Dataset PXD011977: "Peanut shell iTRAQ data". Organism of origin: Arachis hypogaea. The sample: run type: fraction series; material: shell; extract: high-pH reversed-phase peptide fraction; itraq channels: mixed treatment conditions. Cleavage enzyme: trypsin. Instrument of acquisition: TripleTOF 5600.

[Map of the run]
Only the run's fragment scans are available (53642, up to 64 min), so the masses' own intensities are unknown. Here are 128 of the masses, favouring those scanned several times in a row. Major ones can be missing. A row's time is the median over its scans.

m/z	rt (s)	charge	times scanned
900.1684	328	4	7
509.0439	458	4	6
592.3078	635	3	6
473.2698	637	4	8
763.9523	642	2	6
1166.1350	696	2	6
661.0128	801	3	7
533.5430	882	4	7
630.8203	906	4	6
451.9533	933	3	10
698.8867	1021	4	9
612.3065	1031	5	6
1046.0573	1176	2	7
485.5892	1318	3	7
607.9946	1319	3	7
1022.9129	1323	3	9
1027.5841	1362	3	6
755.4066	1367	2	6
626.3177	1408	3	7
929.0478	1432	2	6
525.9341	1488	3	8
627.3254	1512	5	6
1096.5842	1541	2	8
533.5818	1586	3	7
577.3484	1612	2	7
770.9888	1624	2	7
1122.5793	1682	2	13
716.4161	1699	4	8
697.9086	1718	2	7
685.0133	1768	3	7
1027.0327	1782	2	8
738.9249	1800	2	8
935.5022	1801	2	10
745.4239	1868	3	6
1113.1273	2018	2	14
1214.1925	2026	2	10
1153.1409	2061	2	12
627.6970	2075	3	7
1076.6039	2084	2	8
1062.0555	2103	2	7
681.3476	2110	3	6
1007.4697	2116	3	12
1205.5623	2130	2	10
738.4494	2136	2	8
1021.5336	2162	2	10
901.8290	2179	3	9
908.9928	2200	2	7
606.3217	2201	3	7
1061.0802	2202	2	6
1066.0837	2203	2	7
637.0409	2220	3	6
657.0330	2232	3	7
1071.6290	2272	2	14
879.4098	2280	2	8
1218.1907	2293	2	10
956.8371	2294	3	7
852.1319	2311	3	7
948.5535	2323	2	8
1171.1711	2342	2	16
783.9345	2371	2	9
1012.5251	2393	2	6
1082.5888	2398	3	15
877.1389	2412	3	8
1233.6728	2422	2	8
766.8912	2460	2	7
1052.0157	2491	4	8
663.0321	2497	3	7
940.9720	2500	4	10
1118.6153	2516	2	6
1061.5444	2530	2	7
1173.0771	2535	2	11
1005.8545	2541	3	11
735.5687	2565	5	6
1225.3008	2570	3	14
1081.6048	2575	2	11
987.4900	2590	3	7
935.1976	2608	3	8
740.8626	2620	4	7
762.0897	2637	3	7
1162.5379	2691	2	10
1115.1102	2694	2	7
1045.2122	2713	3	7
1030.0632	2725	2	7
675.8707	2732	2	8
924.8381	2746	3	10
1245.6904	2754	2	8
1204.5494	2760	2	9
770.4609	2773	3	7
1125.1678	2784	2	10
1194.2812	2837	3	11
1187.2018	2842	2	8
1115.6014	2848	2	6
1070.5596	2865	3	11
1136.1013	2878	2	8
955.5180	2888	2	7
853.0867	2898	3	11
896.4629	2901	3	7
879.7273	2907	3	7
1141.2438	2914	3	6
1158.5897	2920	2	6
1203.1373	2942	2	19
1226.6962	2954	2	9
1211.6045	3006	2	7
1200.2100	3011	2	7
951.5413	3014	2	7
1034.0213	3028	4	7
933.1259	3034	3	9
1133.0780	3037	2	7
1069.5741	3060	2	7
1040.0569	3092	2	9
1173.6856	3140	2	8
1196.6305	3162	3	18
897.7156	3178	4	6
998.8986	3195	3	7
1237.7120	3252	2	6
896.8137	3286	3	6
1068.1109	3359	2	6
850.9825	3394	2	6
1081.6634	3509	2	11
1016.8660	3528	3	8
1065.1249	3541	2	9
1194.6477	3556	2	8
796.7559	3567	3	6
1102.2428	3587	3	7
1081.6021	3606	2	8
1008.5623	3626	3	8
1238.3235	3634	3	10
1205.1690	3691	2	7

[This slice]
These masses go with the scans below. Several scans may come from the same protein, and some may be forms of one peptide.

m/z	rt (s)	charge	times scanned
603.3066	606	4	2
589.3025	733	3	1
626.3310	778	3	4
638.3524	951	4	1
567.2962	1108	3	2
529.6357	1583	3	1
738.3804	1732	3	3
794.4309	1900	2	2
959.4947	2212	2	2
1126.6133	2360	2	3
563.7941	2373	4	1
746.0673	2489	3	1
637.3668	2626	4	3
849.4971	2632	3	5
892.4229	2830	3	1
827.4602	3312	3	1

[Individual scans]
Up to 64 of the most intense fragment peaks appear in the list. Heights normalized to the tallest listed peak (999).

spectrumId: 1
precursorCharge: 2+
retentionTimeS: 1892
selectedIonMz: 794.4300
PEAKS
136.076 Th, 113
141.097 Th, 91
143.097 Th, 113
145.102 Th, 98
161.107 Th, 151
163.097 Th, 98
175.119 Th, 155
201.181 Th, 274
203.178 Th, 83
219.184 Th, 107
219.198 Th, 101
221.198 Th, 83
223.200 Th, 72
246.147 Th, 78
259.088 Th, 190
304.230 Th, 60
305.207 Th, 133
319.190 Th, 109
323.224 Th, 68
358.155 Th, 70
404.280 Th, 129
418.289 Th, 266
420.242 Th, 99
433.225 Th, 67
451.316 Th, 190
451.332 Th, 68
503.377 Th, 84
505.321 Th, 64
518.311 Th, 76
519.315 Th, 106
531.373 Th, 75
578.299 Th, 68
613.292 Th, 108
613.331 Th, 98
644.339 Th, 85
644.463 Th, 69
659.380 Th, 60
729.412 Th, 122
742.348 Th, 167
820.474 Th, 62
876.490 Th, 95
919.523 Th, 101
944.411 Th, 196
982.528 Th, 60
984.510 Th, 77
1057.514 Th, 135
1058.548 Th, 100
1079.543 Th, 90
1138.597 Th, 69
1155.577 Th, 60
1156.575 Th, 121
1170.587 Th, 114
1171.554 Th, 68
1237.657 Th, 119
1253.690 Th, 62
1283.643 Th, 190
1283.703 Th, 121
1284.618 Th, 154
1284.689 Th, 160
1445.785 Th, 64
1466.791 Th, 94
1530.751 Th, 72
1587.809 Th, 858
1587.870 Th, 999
Candidate sequences:
#1 (itraq8)-LIISDEYFQR (prob. 0.99)
Source protein: DNA replication licensing factor MCM6 (Ahy_A04g020726, A0A445DIN1)
Explained peaks:
* 175.119 = y1
* 742.348 = y5
* 944.411 = y7
* 1057.514 = y8
* 1170.587 = y9
* 418.289 = b1
* 531.373 = b2
* 644.463 = b3
* 433.225 = y3-NH3
* 503.377 = a2
* 1587.870 = parent
* 136.076 = imm. Y

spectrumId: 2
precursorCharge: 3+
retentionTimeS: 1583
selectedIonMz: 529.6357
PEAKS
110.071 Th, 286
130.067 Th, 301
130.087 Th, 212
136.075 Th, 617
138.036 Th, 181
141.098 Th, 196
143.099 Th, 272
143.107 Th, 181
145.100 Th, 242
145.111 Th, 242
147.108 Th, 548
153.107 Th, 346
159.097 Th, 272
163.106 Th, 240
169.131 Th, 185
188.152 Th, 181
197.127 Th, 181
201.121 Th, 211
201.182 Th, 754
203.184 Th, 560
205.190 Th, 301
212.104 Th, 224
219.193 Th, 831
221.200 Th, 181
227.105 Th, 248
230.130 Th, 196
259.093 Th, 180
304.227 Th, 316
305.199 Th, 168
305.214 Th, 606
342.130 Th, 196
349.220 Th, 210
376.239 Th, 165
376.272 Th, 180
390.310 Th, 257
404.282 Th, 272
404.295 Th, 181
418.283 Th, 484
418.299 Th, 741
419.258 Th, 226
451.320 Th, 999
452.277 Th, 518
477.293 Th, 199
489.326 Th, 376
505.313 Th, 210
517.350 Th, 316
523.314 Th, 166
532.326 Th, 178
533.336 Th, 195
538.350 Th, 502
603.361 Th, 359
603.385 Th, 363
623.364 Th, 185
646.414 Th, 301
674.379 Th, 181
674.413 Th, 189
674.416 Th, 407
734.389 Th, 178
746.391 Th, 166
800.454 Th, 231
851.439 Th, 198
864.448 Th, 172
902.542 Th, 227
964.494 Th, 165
Candidate sequences:
#1 (itraq8)-IANALDFSK(itraq8) (prob. 0.99)
Source protein: Probable Ufm1-specific protease (Ahy_A03g014004, A0A445DWP6)
Explained peaks:
* 451.320 = y1
* 538.350 = y2
* 800.454 = y4
* 418.299 = b1
* 489.326 = b2
* 603.385 = b3
* 674.413 = b4
* 902.542 = b6
* 390.310 = a1
* 305.214 = cleaved tag

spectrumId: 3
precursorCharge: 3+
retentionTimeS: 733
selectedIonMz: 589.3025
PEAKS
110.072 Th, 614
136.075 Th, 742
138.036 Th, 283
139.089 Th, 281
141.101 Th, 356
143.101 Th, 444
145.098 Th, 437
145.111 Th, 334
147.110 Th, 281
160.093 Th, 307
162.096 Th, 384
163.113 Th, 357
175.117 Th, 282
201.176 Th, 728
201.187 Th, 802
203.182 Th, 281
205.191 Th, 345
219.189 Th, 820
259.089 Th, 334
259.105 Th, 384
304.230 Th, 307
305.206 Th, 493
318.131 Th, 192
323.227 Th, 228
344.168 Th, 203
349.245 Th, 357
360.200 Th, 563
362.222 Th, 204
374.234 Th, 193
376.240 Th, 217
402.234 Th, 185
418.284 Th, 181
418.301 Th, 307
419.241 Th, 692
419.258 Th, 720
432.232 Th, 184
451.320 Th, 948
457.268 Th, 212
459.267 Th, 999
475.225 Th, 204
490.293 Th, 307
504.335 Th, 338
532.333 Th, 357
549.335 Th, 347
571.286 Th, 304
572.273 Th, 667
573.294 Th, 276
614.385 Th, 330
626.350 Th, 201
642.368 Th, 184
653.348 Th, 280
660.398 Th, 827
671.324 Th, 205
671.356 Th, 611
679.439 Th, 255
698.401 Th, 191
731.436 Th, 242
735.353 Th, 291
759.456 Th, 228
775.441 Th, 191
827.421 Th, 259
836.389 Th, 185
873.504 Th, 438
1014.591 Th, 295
Candidate sequences:
#1 (itraq8)-NAYSSMEEVK(itraq8) (prob. 0.90)
Source protein: DNA replication licensing factor MCM6 (Ahy_A04g020726, A0A445DIN1)
Explained peaks:
* 451.320 = y1
* 679.439 = y3
* 419.258 = b1
* 490.293 = b2
* 653.348 = b3
* 827.421 = b5
* 136.075 = imm. Y
Apparently also in the isolation window: (itraq8)-NLQVTATYPDGQR, charge 3, m/z 589.64; its peaks: y3 360.200, y4 475.225, b3 660.398, y7 836.389

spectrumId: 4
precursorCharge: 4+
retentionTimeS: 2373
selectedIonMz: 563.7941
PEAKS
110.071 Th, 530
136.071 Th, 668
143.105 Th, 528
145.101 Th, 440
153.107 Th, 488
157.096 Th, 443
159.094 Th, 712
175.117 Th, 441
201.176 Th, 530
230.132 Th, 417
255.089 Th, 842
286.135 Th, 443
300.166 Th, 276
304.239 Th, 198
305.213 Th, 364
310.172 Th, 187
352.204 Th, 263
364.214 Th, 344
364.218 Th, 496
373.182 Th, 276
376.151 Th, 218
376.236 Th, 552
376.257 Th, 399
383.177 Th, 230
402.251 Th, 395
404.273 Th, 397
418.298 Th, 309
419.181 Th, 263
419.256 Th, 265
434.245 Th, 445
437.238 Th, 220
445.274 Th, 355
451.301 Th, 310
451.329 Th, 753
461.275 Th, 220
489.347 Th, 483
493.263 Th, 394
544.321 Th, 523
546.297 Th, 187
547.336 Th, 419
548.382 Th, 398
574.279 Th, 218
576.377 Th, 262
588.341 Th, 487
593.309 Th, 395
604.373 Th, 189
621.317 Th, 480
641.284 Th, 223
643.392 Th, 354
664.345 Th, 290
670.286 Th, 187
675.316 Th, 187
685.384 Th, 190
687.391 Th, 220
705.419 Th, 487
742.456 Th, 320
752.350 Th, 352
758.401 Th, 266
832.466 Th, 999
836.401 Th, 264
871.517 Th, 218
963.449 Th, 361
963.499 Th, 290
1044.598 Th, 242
Candidate sequences:
#1 (itraq8)-ALSEVSGIDLPYDSVGAVR (prob. 0.90)
Source protein: NADH dehydrogenase [ubiquinone] iron-sulfur protein 1, mitochondrial (Ahy_B03g062966, A0A444ZVU5)
Explained peaks:
* 175.117 = y1
* 402.251 = y4
* 588.341 = y6
* 963.499 = y9
* 376.257 = b1
* 489.347 = b2
* 576.377 = b3
* 705.419 = b4
* 685.384 = y7-H2O
* 687.391 = b4-H2O
* 548.382 = a3

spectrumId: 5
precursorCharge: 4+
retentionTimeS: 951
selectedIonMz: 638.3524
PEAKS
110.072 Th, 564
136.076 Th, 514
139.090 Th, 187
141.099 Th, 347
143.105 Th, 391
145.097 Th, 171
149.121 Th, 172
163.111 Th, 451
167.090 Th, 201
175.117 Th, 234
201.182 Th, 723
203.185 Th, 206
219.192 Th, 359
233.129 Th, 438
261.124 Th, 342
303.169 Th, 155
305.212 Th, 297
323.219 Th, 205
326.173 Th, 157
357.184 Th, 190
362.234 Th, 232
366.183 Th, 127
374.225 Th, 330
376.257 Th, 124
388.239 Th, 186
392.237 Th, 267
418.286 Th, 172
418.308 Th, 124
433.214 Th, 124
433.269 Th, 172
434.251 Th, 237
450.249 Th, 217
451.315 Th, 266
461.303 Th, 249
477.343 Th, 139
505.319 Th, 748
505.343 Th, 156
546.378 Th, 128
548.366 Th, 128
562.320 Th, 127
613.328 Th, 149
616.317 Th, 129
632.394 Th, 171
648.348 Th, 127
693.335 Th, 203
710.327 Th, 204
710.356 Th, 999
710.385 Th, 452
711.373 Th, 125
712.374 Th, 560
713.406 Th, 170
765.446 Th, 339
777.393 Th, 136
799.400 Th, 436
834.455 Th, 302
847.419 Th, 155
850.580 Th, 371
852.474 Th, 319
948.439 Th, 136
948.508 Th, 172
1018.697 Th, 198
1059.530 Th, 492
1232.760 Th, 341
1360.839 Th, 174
Candidate sequences:
#1 (itraq8)-IK(itraq8)PAVN(deam)QIETHPYFQR (prob. 0.85)
#2 (itraq8)-IK(itraq8)PAVNQ(deam)IETHPYFQR (prob. 0.05)
#3 (itraq8)-IK(itraq8)PAVNQIETHPYFQR at M+1 (prob. 0.05)
Source protein: NADP-dependent oxidoreductase domain-containing protein (Ahy_B03g068028, A0A445A8S3)
Explained peaks (first sequence):
* 175.117 = y1
* 450.249 = y3
* 710.356 = y5
* 847.419 = y6
* 418.286 = b1
* 850.580 = b2
* 1018.697 = b4
* 1232.760 = b6
* 1360.839 = b7
* 433.214 = y3-NH3
* 693.335 = y5-NH3
* 110.072 = imm. H
* 136.076 = imm. Y
* 305.212 = cleaved tag

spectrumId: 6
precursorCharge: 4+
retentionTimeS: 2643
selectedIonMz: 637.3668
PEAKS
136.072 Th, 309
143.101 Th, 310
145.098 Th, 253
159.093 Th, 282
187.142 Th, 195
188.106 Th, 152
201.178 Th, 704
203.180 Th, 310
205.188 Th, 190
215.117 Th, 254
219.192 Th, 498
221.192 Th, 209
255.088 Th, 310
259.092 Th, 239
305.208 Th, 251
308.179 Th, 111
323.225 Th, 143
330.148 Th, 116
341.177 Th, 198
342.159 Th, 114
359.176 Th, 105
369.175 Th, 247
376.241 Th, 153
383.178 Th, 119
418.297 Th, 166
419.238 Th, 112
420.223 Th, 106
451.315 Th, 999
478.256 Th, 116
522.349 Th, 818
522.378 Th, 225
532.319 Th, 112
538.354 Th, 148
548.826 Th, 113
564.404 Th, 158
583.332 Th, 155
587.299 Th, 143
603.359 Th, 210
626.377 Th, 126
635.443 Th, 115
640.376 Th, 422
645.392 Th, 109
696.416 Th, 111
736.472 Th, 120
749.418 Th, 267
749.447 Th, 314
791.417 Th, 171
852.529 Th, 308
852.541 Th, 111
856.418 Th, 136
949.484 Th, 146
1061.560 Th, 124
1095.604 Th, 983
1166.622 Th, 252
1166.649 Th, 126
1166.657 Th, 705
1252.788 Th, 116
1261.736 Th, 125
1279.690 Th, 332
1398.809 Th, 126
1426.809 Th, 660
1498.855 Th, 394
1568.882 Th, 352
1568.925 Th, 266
Candidate sequences:
#1 (itraq8)-K(itraq8)DQDAIFAAIETIAK(itraq8) (prob. 0.99)
Source protein: NADH dehydrogenase [ubiquinone] iron-sulfur protein 1, mitochondrial (Ahy_B03g062966, A0A444ZVU5)
Explained peaks:
* 451.315 = y1
* 522.349 = y2
* 635.443 = y3
* 736.472 = y4
* 852.541 = b2
* 1095.604 = b4
* 1166.657 = b5
* 640.376 = b6^2+
* 1426.809 = b7
* 749.418 = b8^2+
* 1568.882 = b9
* 1261.736 = b6-H2O
* 1398.809 = a7

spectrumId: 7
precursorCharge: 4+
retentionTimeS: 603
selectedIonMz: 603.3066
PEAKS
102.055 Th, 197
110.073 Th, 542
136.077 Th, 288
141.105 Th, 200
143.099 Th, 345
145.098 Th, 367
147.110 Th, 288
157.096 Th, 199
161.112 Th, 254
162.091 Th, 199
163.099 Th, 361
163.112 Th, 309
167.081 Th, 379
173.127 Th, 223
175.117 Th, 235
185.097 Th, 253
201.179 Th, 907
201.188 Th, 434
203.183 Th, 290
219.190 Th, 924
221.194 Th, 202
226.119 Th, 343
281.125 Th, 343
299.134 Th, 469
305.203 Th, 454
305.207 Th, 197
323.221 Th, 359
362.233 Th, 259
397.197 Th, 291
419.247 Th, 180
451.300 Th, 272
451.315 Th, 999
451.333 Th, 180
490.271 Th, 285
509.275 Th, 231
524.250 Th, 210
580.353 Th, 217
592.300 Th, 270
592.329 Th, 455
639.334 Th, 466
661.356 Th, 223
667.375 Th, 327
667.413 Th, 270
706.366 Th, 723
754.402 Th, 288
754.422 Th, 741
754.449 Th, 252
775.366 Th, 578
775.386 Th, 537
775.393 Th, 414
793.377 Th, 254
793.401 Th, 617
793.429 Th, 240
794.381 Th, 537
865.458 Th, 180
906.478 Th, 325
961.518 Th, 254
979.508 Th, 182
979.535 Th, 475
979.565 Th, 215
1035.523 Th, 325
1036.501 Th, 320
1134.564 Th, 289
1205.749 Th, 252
Candidate sequences: none found

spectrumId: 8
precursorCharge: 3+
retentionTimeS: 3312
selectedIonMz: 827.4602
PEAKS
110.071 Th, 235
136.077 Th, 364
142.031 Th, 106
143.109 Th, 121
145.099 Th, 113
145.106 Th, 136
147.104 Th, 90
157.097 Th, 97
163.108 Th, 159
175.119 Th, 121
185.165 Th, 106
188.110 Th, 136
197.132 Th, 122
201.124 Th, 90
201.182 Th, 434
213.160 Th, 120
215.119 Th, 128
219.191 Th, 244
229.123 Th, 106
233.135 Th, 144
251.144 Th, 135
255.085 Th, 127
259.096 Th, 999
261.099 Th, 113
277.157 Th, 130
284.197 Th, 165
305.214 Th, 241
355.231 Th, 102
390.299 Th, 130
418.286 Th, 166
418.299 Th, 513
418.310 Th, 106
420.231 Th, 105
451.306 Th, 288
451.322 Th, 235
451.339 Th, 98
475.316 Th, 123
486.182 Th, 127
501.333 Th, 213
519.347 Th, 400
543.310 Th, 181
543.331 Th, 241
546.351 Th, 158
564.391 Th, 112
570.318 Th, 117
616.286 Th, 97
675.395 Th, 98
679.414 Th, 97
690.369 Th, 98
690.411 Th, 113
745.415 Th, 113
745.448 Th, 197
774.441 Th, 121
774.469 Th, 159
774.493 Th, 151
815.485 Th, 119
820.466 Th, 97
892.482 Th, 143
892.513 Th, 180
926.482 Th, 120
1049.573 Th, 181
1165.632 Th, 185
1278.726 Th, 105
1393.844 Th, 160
Candidate sequences:
#1 (itraq8)-LQLDYLDLYLVHFPVATR (prob. 0.90)
Source protein: NADP-dependent oxidoreductase domain-containing protein (Ahy_B03g068028, A0A445A8S3)
Explained peaks:
* 175.119 = y1
* 543.331 = y5
* 418.299 = b1
* 546.351 = b2
* 774.469 = b4
* 1165.632 = b7
* 1278.726 = b8
* 390.299 = a1
* 110.071 = imm. H
* 136.077 = imm. Y
* 305.214 = cleaved tag

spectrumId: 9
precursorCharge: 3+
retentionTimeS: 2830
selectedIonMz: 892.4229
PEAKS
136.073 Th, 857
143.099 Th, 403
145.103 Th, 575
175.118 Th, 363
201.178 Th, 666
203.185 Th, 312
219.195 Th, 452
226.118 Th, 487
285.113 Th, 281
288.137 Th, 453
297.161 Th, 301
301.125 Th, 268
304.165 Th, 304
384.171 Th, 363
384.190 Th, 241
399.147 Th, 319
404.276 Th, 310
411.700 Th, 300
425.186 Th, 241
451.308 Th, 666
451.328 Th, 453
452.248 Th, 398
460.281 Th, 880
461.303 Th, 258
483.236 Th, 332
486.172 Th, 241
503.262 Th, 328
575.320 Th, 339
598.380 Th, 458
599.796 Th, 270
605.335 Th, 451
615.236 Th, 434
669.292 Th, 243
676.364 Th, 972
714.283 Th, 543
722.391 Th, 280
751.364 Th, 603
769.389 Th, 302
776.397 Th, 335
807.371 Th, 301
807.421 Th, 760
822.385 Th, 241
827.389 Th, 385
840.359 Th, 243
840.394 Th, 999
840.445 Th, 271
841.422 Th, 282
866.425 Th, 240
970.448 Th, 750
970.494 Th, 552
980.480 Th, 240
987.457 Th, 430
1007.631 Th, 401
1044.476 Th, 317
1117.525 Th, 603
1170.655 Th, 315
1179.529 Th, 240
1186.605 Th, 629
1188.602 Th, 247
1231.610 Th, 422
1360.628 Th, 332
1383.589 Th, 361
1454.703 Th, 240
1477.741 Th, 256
Candidate sequences:
#1 (itraq8)-M(ox)DTTAFGTAVENFYMTDAITR (prob. 0.99)
Source protein: NADH dehydrogenase [ubiquinone] iron-sulfur protein 1, mitochondrial (Ahy_B03g062966, A0A444ZVU5)
Explained peaks:
* 175.118 = y1
* 460.281 = y4
* 575.320 = y5
* 676.364 = y6
* 970.448 = y8
* 1117.525 = y9
* 1360.628 = y11
* 452.248 = b1
* 840.394 = b5
* 987.457 = b6
* 1044.476 = b7
* 807.371 = y14-H2O^2+
* 751.364 = b4-H2O
* 822.385 = b5-H2O
* 136.073 = imm. Y

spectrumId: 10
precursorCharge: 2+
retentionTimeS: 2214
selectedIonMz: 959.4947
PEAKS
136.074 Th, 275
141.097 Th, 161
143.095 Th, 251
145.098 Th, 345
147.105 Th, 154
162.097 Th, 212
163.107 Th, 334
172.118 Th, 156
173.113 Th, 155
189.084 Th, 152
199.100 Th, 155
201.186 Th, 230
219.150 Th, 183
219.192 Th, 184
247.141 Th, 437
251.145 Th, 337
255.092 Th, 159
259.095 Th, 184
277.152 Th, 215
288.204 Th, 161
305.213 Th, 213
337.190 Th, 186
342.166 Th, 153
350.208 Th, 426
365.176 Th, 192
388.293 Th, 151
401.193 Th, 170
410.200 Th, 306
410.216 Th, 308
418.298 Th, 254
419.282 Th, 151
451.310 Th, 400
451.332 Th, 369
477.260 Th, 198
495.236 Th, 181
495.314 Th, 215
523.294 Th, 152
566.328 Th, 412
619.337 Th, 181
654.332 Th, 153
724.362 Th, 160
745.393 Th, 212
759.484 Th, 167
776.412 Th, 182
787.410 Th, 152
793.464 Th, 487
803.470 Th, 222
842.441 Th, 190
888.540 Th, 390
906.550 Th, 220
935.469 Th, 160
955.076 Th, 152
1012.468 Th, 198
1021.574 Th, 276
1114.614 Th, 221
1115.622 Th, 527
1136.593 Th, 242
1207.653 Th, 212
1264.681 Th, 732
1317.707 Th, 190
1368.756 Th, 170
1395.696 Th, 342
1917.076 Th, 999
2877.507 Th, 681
Candidate sequences:
#1 FVYLMGADDINLDK(itraq8) (prob. 0.99)
Source protein: NADH dehydrogenase [ubiquinone] iron-sulfur protein 1, mitochondrial (Ahy_B03g062966, A0A444ZVU5)
Explained peaks:
* 451.310 = y1
* 793.464 = y4
* 906.550 = y5
* 1021.574 = y6
* 1136.593 = y7
* 1207.653 = y8
* 1264.681 = y9
* 1395.696 = y10
* 247.141 = b2
* 410.200 = b3
* 523.294 = b4
* 654.332 = b5
* 888.540 = y5-H2O
* 219.150 = a2
* 136.074 = imm. Y

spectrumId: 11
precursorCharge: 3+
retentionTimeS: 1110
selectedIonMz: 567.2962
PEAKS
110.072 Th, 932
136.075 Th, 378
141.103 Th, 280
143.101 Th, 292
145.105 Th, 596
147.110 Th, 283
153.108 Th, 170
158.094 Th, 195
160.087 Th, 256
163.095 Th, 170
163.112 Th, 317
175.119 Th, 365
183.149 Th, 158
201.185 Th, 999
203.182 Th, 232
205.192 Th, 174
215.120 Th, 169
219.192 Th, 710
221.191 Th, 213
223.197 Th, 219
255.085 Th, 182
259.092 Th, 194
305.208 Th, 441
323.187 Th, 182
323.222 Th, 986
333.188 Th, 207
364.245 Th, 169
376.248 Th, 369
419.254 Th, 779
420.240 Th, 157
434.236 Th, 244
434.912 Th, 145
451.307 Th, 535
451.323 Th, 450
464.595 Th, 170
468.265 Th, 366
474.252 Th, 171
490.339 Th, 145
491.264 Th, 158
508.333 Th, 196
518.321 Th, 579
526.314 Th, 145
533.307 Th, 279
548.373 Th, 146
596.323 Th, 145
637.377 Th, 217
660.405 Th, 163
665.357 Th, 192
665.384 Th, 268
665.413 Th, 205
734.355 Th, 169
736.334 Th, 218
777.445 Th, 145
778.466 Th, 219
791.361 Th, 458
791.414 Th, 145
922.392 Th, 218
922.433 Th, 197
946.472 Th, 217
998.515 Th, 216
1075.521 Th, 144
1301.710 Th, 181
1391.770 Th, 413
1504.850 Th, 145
Candidate sequences:
#1 (itraq8)-NVFIMGGGEGSTAR (prob. 0.99)
Source protein: thermospermine synthase (Ahy_A09g042342, A0A445BFL5)
Explained peaks:
* 175.119 = y1
* 434.236 = y4
* 491.264 = y5
* 734.355 = y8
* 791.361 = y9
* 922.392 = y10
* 419.254 = b1
* 518.321 = b2
* 665.384 = b3
* 778.466 = b4
* 158.094 = y1-NH3
* 490.339 = a2

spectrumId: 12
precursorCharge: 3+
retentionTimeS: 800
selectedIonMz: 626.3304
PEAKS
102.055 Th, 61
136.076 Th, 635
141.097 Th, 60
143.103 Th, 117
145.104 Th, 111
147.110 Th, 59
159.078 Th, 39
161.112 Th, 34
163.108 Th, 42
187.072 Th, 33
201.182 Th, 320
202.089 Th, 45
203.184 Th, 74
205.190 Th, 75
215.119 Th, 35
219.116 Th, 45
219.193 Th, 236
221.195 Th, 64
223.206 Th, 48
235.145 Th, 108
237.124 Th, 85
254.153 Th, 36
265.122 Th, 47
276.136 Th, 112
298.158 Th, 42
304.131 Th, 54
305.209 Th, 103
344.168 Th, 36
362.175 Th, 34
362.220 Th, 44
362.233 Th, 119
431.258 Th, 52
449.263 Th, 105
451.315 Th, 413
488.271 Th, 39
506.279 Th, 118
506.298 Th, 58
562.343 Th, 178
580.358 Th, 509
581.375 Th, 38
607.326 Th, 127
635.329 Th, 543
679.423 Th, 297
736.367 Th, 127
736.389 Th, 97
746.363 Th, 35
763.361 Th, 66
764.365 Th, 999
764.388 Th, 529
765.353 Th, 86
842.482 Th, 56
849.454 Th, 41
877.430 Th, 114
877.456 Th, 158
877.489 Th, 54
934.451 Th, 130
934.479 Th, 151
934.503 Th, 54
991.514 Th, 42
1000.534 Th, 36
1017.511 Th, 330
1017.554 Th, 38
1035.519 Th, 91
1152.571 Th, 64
Candidate sequences:
#1 (itraq8)-GSGEEIGTYVEK(itraq8) (prob. 0.99)
Source protein: NADH dehydrogenase [ubiquinone] iron-sulfur protein 1, mitochondrial (Ahy_B03g062966, A0A444ZVU5)
Explained peaks:
* 451.315 = y1
* 580.358 = y2
* 679.423 = y3
* 842.482 = y4
* 362.233 = b1
* 449.263 = b2
* 506.279 = b3
* 635.329 = b4
* 764.365 = b5
* 877.456 = b6
* 934.479 = b7
* 1035.519 = b8
* 562.343 = y2-H2O
* 431.258 = b2-H2O
* 488.271 = b3-H2O
* 746.363 = b5-H2O
* 1017.511 = b8-H2O
* 849.454 = a6
* 187.072 = GE internal
* 102.055 = imm. E
* 136.076 = imm. Y
* 305.209 = cleaved tag

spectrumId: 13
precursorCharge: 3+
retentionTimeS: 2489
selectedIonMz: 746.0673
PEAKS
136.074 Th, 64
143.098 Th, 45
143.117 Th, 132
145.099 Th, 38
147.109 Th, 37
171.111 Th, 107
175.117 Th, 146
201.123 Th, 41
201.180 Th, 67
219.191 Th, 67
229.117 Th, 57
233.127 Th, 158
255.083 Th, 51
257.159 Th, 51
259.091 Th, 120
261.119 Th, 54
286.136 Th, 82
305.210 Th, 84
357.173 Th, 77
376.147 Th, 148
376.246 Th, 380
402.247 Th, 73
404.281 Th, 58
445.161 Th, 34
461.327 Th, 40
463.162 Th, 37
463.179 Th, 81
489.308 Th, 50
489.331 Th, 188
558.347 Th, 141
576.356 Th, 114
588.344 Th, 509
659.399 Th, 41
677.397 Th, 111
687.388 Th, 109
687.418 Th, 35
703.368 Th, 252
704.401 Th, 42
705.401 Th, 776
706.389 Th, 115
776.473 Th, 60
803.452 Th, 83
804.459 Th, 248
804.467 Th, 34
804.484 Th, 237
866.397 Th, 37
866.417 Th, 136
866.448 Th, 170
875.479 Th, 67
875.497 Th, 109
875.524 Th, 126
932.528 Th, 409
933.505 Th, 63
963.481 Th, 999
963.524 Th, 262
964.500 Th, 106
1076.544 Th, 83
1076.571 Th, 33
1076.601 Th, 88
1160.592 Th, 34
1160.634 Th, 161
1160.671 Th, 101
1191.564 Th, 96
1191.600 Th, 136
Candidate sequences:
#1 (itraq8)-ALSEVAGIDLPYDSVGAVR (prob. 0.99)
Source protein: a variant or close relative of NADH dehydrogenase [ubiquinone] iron-sulfur protein 1, mitochondrial (Ahy_B03g062966, A0A444ZVU5)
Explained peaks:
* 175.117 = y1
* 402.247 = y4
* 588.344 = y6
* 703.368 = y7
* 866.448 = y8
* 963.481 = y9
* 1076.571 = y10
* 1191.600 = y11
* 376.246 = b1
* 489.331 = b2
* 576.356 = b3
* 705.401 = b4
* 804.484 = b5
* 875.524 = b6
* 932.528 = b7
* 1160.634 = b9
* 257.159 = y2-NH3
* 558.347 = b3-H2O
* 687.388 = b4-H2O
* 461.327 = a2
* 776.473 = a5
* 143.117 = VA-CO internal
* 171.111 = VA internal
* 201.123 = LS internal
* 229.117 = EV internal
* 233.127 = PY-CO internal
* 261.119 = PY internal
* 286.136 = GID internal
* 357.173 = EVAG internal
* 376.147 = PYD internal
* 463.179 = PYDS internal
* 136.074 = imm. Y
* 305.210 = cleaved tag

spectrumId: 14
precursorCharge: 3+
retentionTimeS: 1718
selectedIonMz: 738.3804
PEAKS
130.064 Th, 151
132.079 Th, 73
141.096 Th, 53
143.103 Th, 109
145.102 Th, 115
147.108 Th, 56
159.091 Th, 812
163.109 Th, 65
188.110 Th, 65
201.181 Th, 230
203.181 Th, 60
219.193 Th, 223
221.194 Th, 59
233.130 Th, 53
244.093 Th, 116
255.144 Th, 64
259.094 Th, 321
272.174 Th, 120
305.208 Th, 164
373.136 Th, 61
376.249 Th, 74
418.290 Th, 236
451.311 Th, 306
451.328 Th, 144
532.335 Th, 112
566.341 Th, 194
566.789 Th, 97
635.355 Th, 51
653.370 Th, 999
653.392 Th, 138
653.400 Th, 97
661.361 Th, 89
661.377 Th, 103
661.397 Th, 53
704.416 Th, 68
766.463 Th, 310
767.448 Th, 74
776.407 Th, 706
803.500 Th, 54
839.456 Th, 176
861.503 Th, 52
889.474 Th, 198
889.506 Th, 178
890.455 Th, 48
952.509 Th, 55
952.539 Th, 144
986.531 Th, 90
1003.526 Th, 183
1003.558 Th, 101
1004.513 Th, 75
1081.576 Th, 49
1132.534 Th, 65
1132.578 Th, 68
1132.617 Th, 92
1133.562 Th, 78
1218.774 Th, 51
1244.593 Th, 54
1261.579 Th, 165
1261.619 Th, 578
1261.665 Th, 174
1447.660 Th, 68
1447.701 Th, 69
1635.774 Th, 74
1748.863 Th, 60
Candidate sequences:
#1 (itraq8)-LNEDINEEWISDK(itraq8) (prob. 0.99)
Source protein: NADH dehydrogenase [ubiquinone] iron-sulfur protein 1, mitochondrial (Ahy_B03g062966, A0A444ZVU5)
Explained peaks:
* 451.311 = y1
* 566.341 = y2
* 653.370 = y3
* 766.463 = y4
* 952.539 = y5
* 1081.576 = y6
* 418.290 = b1
* 532.335 = b2
* 661.377 = b3
* 776.407 = b4
* 889.506 = b5
* 1003.526 = b6
* 1132.578 = b7
* 1261.619 = b8
* 1447.701 = b9
* 635.355 = y3-H2O
* 1244.593 = b8-NH3
* 244.093 = NE internal
* 159.091 = imm. W
* 305.208 = cleaved tag

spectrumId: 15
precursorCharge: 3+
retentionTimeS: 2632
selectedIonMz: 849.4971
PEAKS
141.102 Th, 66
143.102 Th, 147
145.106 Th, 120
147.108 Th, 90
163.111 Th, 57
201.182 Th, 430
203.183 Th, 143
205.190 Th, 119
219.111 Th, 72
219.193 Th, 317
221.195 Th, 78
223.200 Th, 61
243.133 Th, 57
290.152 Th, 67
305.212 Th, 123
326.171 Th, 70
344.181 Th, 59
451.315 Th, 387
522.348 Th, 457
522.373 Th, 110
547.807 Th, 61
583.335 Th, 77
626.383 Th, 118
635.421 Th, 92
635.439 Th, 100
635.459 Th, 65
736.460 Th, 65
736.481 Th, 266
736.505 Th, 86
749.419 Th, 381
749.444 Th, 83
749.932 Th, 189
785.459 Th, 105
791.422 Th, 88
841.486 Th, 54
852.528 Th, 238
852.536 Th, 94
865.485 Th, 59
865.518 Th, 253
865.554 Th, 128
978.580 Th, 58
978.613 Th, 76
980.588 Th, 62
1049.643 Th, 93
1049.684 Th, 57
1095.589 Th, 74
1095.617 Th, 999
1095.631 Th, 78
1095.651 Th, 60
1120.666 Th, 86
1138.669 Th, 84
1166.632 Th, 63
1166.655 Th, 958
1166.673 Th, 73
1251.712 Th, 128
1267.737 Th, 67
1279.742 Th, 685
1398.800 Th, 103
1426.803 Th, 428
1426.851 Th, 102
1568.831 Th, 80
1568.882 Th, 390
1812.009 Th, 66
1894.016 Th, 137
Same neutral mass as scan 6, at another charge and at about the same time. Recurring here: that scan's b5, b7, b8^2+, b9, y1, y2, y3 and y4.
Candidate sequences:
#1 (itraq8)-K(itraq8)DQDAIFAAIETIAK(itraq8) (prob. 0.99)
Source protein: NADH dehydrogenase [ubiquinone] iron-sulfur protein 1, mitochondrial (Ahy_B03g062966, A0A444ZVU5)
Explained peaks:
* 451.315 = y1
* 522.348 = y2
* 635.439 = y3
* 736.481 = y4
* 865.518 = y5
* 978.613 = y6
* 1049.643 = y7
* 1120.666 = y8
* 1267.737 = y9
* 852.536 = b2
* 980.588 = b3
* 1095.631 = b4
* 1166.655 = b5
* 1279.742 = b6
* 1426.803 = b7
* 749.419 = b8^2+
* 1568.882 = b9
* 841.486 = b10^2+
* 1894.016 = b12-H2O
* 219.111 = FA internal
* 243.133 = IE internal
* 326.171 = IET-H2O internal
* 344.181 = IET internal
* 305.212 = cleaved tag

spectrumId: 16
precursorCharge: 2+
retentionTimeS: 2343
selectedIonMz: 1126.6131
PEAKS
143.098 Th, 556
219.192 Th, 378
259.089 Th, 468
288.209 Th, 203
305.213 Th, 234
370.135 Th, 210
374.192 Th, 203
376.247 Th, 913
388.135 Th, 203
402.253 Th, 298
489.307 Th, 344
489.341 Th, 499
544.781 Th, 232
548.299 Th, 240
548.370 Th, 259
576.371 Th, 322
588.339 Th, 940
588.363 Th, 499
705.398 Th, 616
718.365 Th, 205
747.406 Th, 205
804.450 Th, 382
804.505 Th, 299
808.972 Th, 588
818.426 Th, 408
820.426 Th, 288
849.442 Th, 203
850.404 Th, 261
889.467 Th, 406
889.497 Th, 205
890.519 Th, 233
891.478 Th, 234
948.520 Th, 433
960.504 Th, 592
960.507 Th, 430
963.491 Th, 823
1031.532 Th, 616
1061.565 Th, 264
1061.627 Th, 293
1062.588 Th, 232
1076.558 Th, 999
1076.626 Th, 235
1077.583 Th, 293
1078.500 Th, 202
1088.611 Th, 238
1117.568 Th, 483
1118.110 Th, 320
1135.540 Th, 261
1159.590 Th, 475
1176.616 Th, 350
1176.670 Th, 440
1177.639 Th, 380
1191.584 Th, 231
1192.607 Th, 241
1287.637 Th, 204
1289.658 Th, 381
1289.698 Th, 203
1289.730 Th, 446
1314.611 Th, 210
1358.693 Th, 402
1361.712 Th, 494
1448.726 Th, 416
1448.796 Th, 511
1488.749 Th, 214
Same neutral mass as scan 4, in a different charge state. Shared peaks include scan 4's b1, b2, b3, y4, y6 and y9.
Candidate sequences:
#1 (itraq8)-ALSEVSGIDLPYDSVGAVR (prob. 0.99)
Source protein: NADH dehydrogenase [ubiquinone] iron-sulfur protein 1, mitochondrial (Ahy_B03g062966, A0A444ZVU5)
Explained peaks:
* 402.253 = y4
* 588.339 = y6
* 963.491 = y9
* 1076.558 = y10
* 1191.584 = y11
* 1361.712 = y13
* 1448.726 = y14
* 376.247 = b1
* 489.341 = b2
* 576.371 = b3
* 705.398 = b4
* 948.520 = b7
* 1061.627 = b8
* 1289.730 = b10
* 1287.637 = y12-NH3
* 548.370 = a3
* 1118.110 = parent-NH3^2+
* 305.213 = cleaved tag

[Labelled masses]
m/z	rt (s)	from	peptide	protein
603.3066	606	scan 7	unknown	-
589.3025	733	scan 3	(itraq8)-NAYSSMEEVK(itraq8)	DNA replication licensing factor MCM6 (A0A445DIN1)
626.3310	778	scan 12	(itraq8)-GSGEEIGTYVEK(itraq8)	NADH dehydrogenase [ubiquinone] iron-sulfur protein 1, mitochondrial (A0A444ZVU5)
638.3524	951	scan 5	(itraq8)-IK(itraq8)PAVN(deam)QIETHPYFQR (modification uncertain)	NADP-dependent oxidoreductase domain-containing protein (A0A445A8S3)
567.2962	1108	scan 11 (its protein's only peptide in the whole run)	(itraq8)-NVFIMGGGEGSTAR	thermospermine synthase (A0A445BFL5) (rests on one peptide)
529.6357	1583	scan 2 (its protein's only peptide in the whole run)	(itraq8)-IANALDFSK(itraq8)	Probable Ufm1-specific protease (A0A445DWP6) (rests on one peptide)
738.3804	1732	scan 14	(itraq8)-LNEDINEEWISDK(itraq8)	NADH dehydrogenase [ubiquinone] iron-sulfur protein 1, mitochondrial (A0A444ZVU5)
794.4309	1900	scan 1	(itraq8)-LIISDEYFQR	DNA replication licensing factor MCM6 (A0A445DIN1)
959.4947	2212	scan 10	FVYLMGADDINLDK(itraq8)	NADH dehydrogenase [ubiquinone] iron-sulfur protein 1, mitochondrial (A0A444ZVU5)
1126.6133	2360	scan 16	(itraq8)-ALSEVSGIDLPYDSVGAVR	NADH dehydrogenase [ubiquinone] iron-sulfur protein 1, mitochondrial (A0A444ZVU5)
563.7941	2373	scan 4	(itraq8)-ALSEVSGIDLPYDSVGAVR	NADH dehydrogenase [ubiquinone] iron-sulfur protein 1, mitochondrial (A0A444ZVU5)
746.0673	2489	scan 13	(itraq8)-ALSEVAGIDLPYDSVGAVR	a variant or close relative of NADH dehydrogenase [ubiquinone] iron-sulfur protein 1, mitochondrial (A0A444ZVU5)
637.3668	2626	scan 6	(itraq8)-K(itraq8)DQDAIFAAIETIAK(itraq8)	NADH dehydrogenase [ubiquinone] iron-sulfur protein 1, mitochondrial (A0A444ZVU5)
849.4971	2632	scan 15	(itraq8)-K(itraq8)DQDAIFAAIETIAK(itraq8)	NADH dehydrogenase [ubiquinone] iron-sulfur protein 1, mitochondrial (A0A444ZVU5)
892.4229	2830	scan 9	(itraq8)-M(ox)DTTAFGTAVENFYMTDAITR	NADH dehydrogenase [ubiquinone] iron-sulfur protein 1, mitochondrial (A0A444ZVU5)
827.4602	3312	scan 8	(itraq8)-LQLDYLDLYLVHFPVATR	NADP-dependent oxidoreductase domain-containing protein (A0A445A8S3)

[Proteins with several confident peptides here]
- Scans 1 and 3: 2 peptides of DNA replication licensing factor MCM6 (Ahy_A04g020726, A0A445DIN1). These scans cover residues 754-763 and 806-815 of its 870 residues.
- Scans 4, 6, 9, 10, 12, 13, 14, 15 and 16: 7 peptides of NADH dehydrogenase [ubiquinone] iron-sulfur protein 1, mitochondrial (Ahy_B03g062966, A0A444ZVU5) or of its close relatives.
- Scans 5 and 8: 2 peptides of NADP-dependent oxidoreductase domain-containing protein (Ahy_B03g068028, A0A445A8S3). These scans cover residues 153-168 and 312-329 of its 525 residues.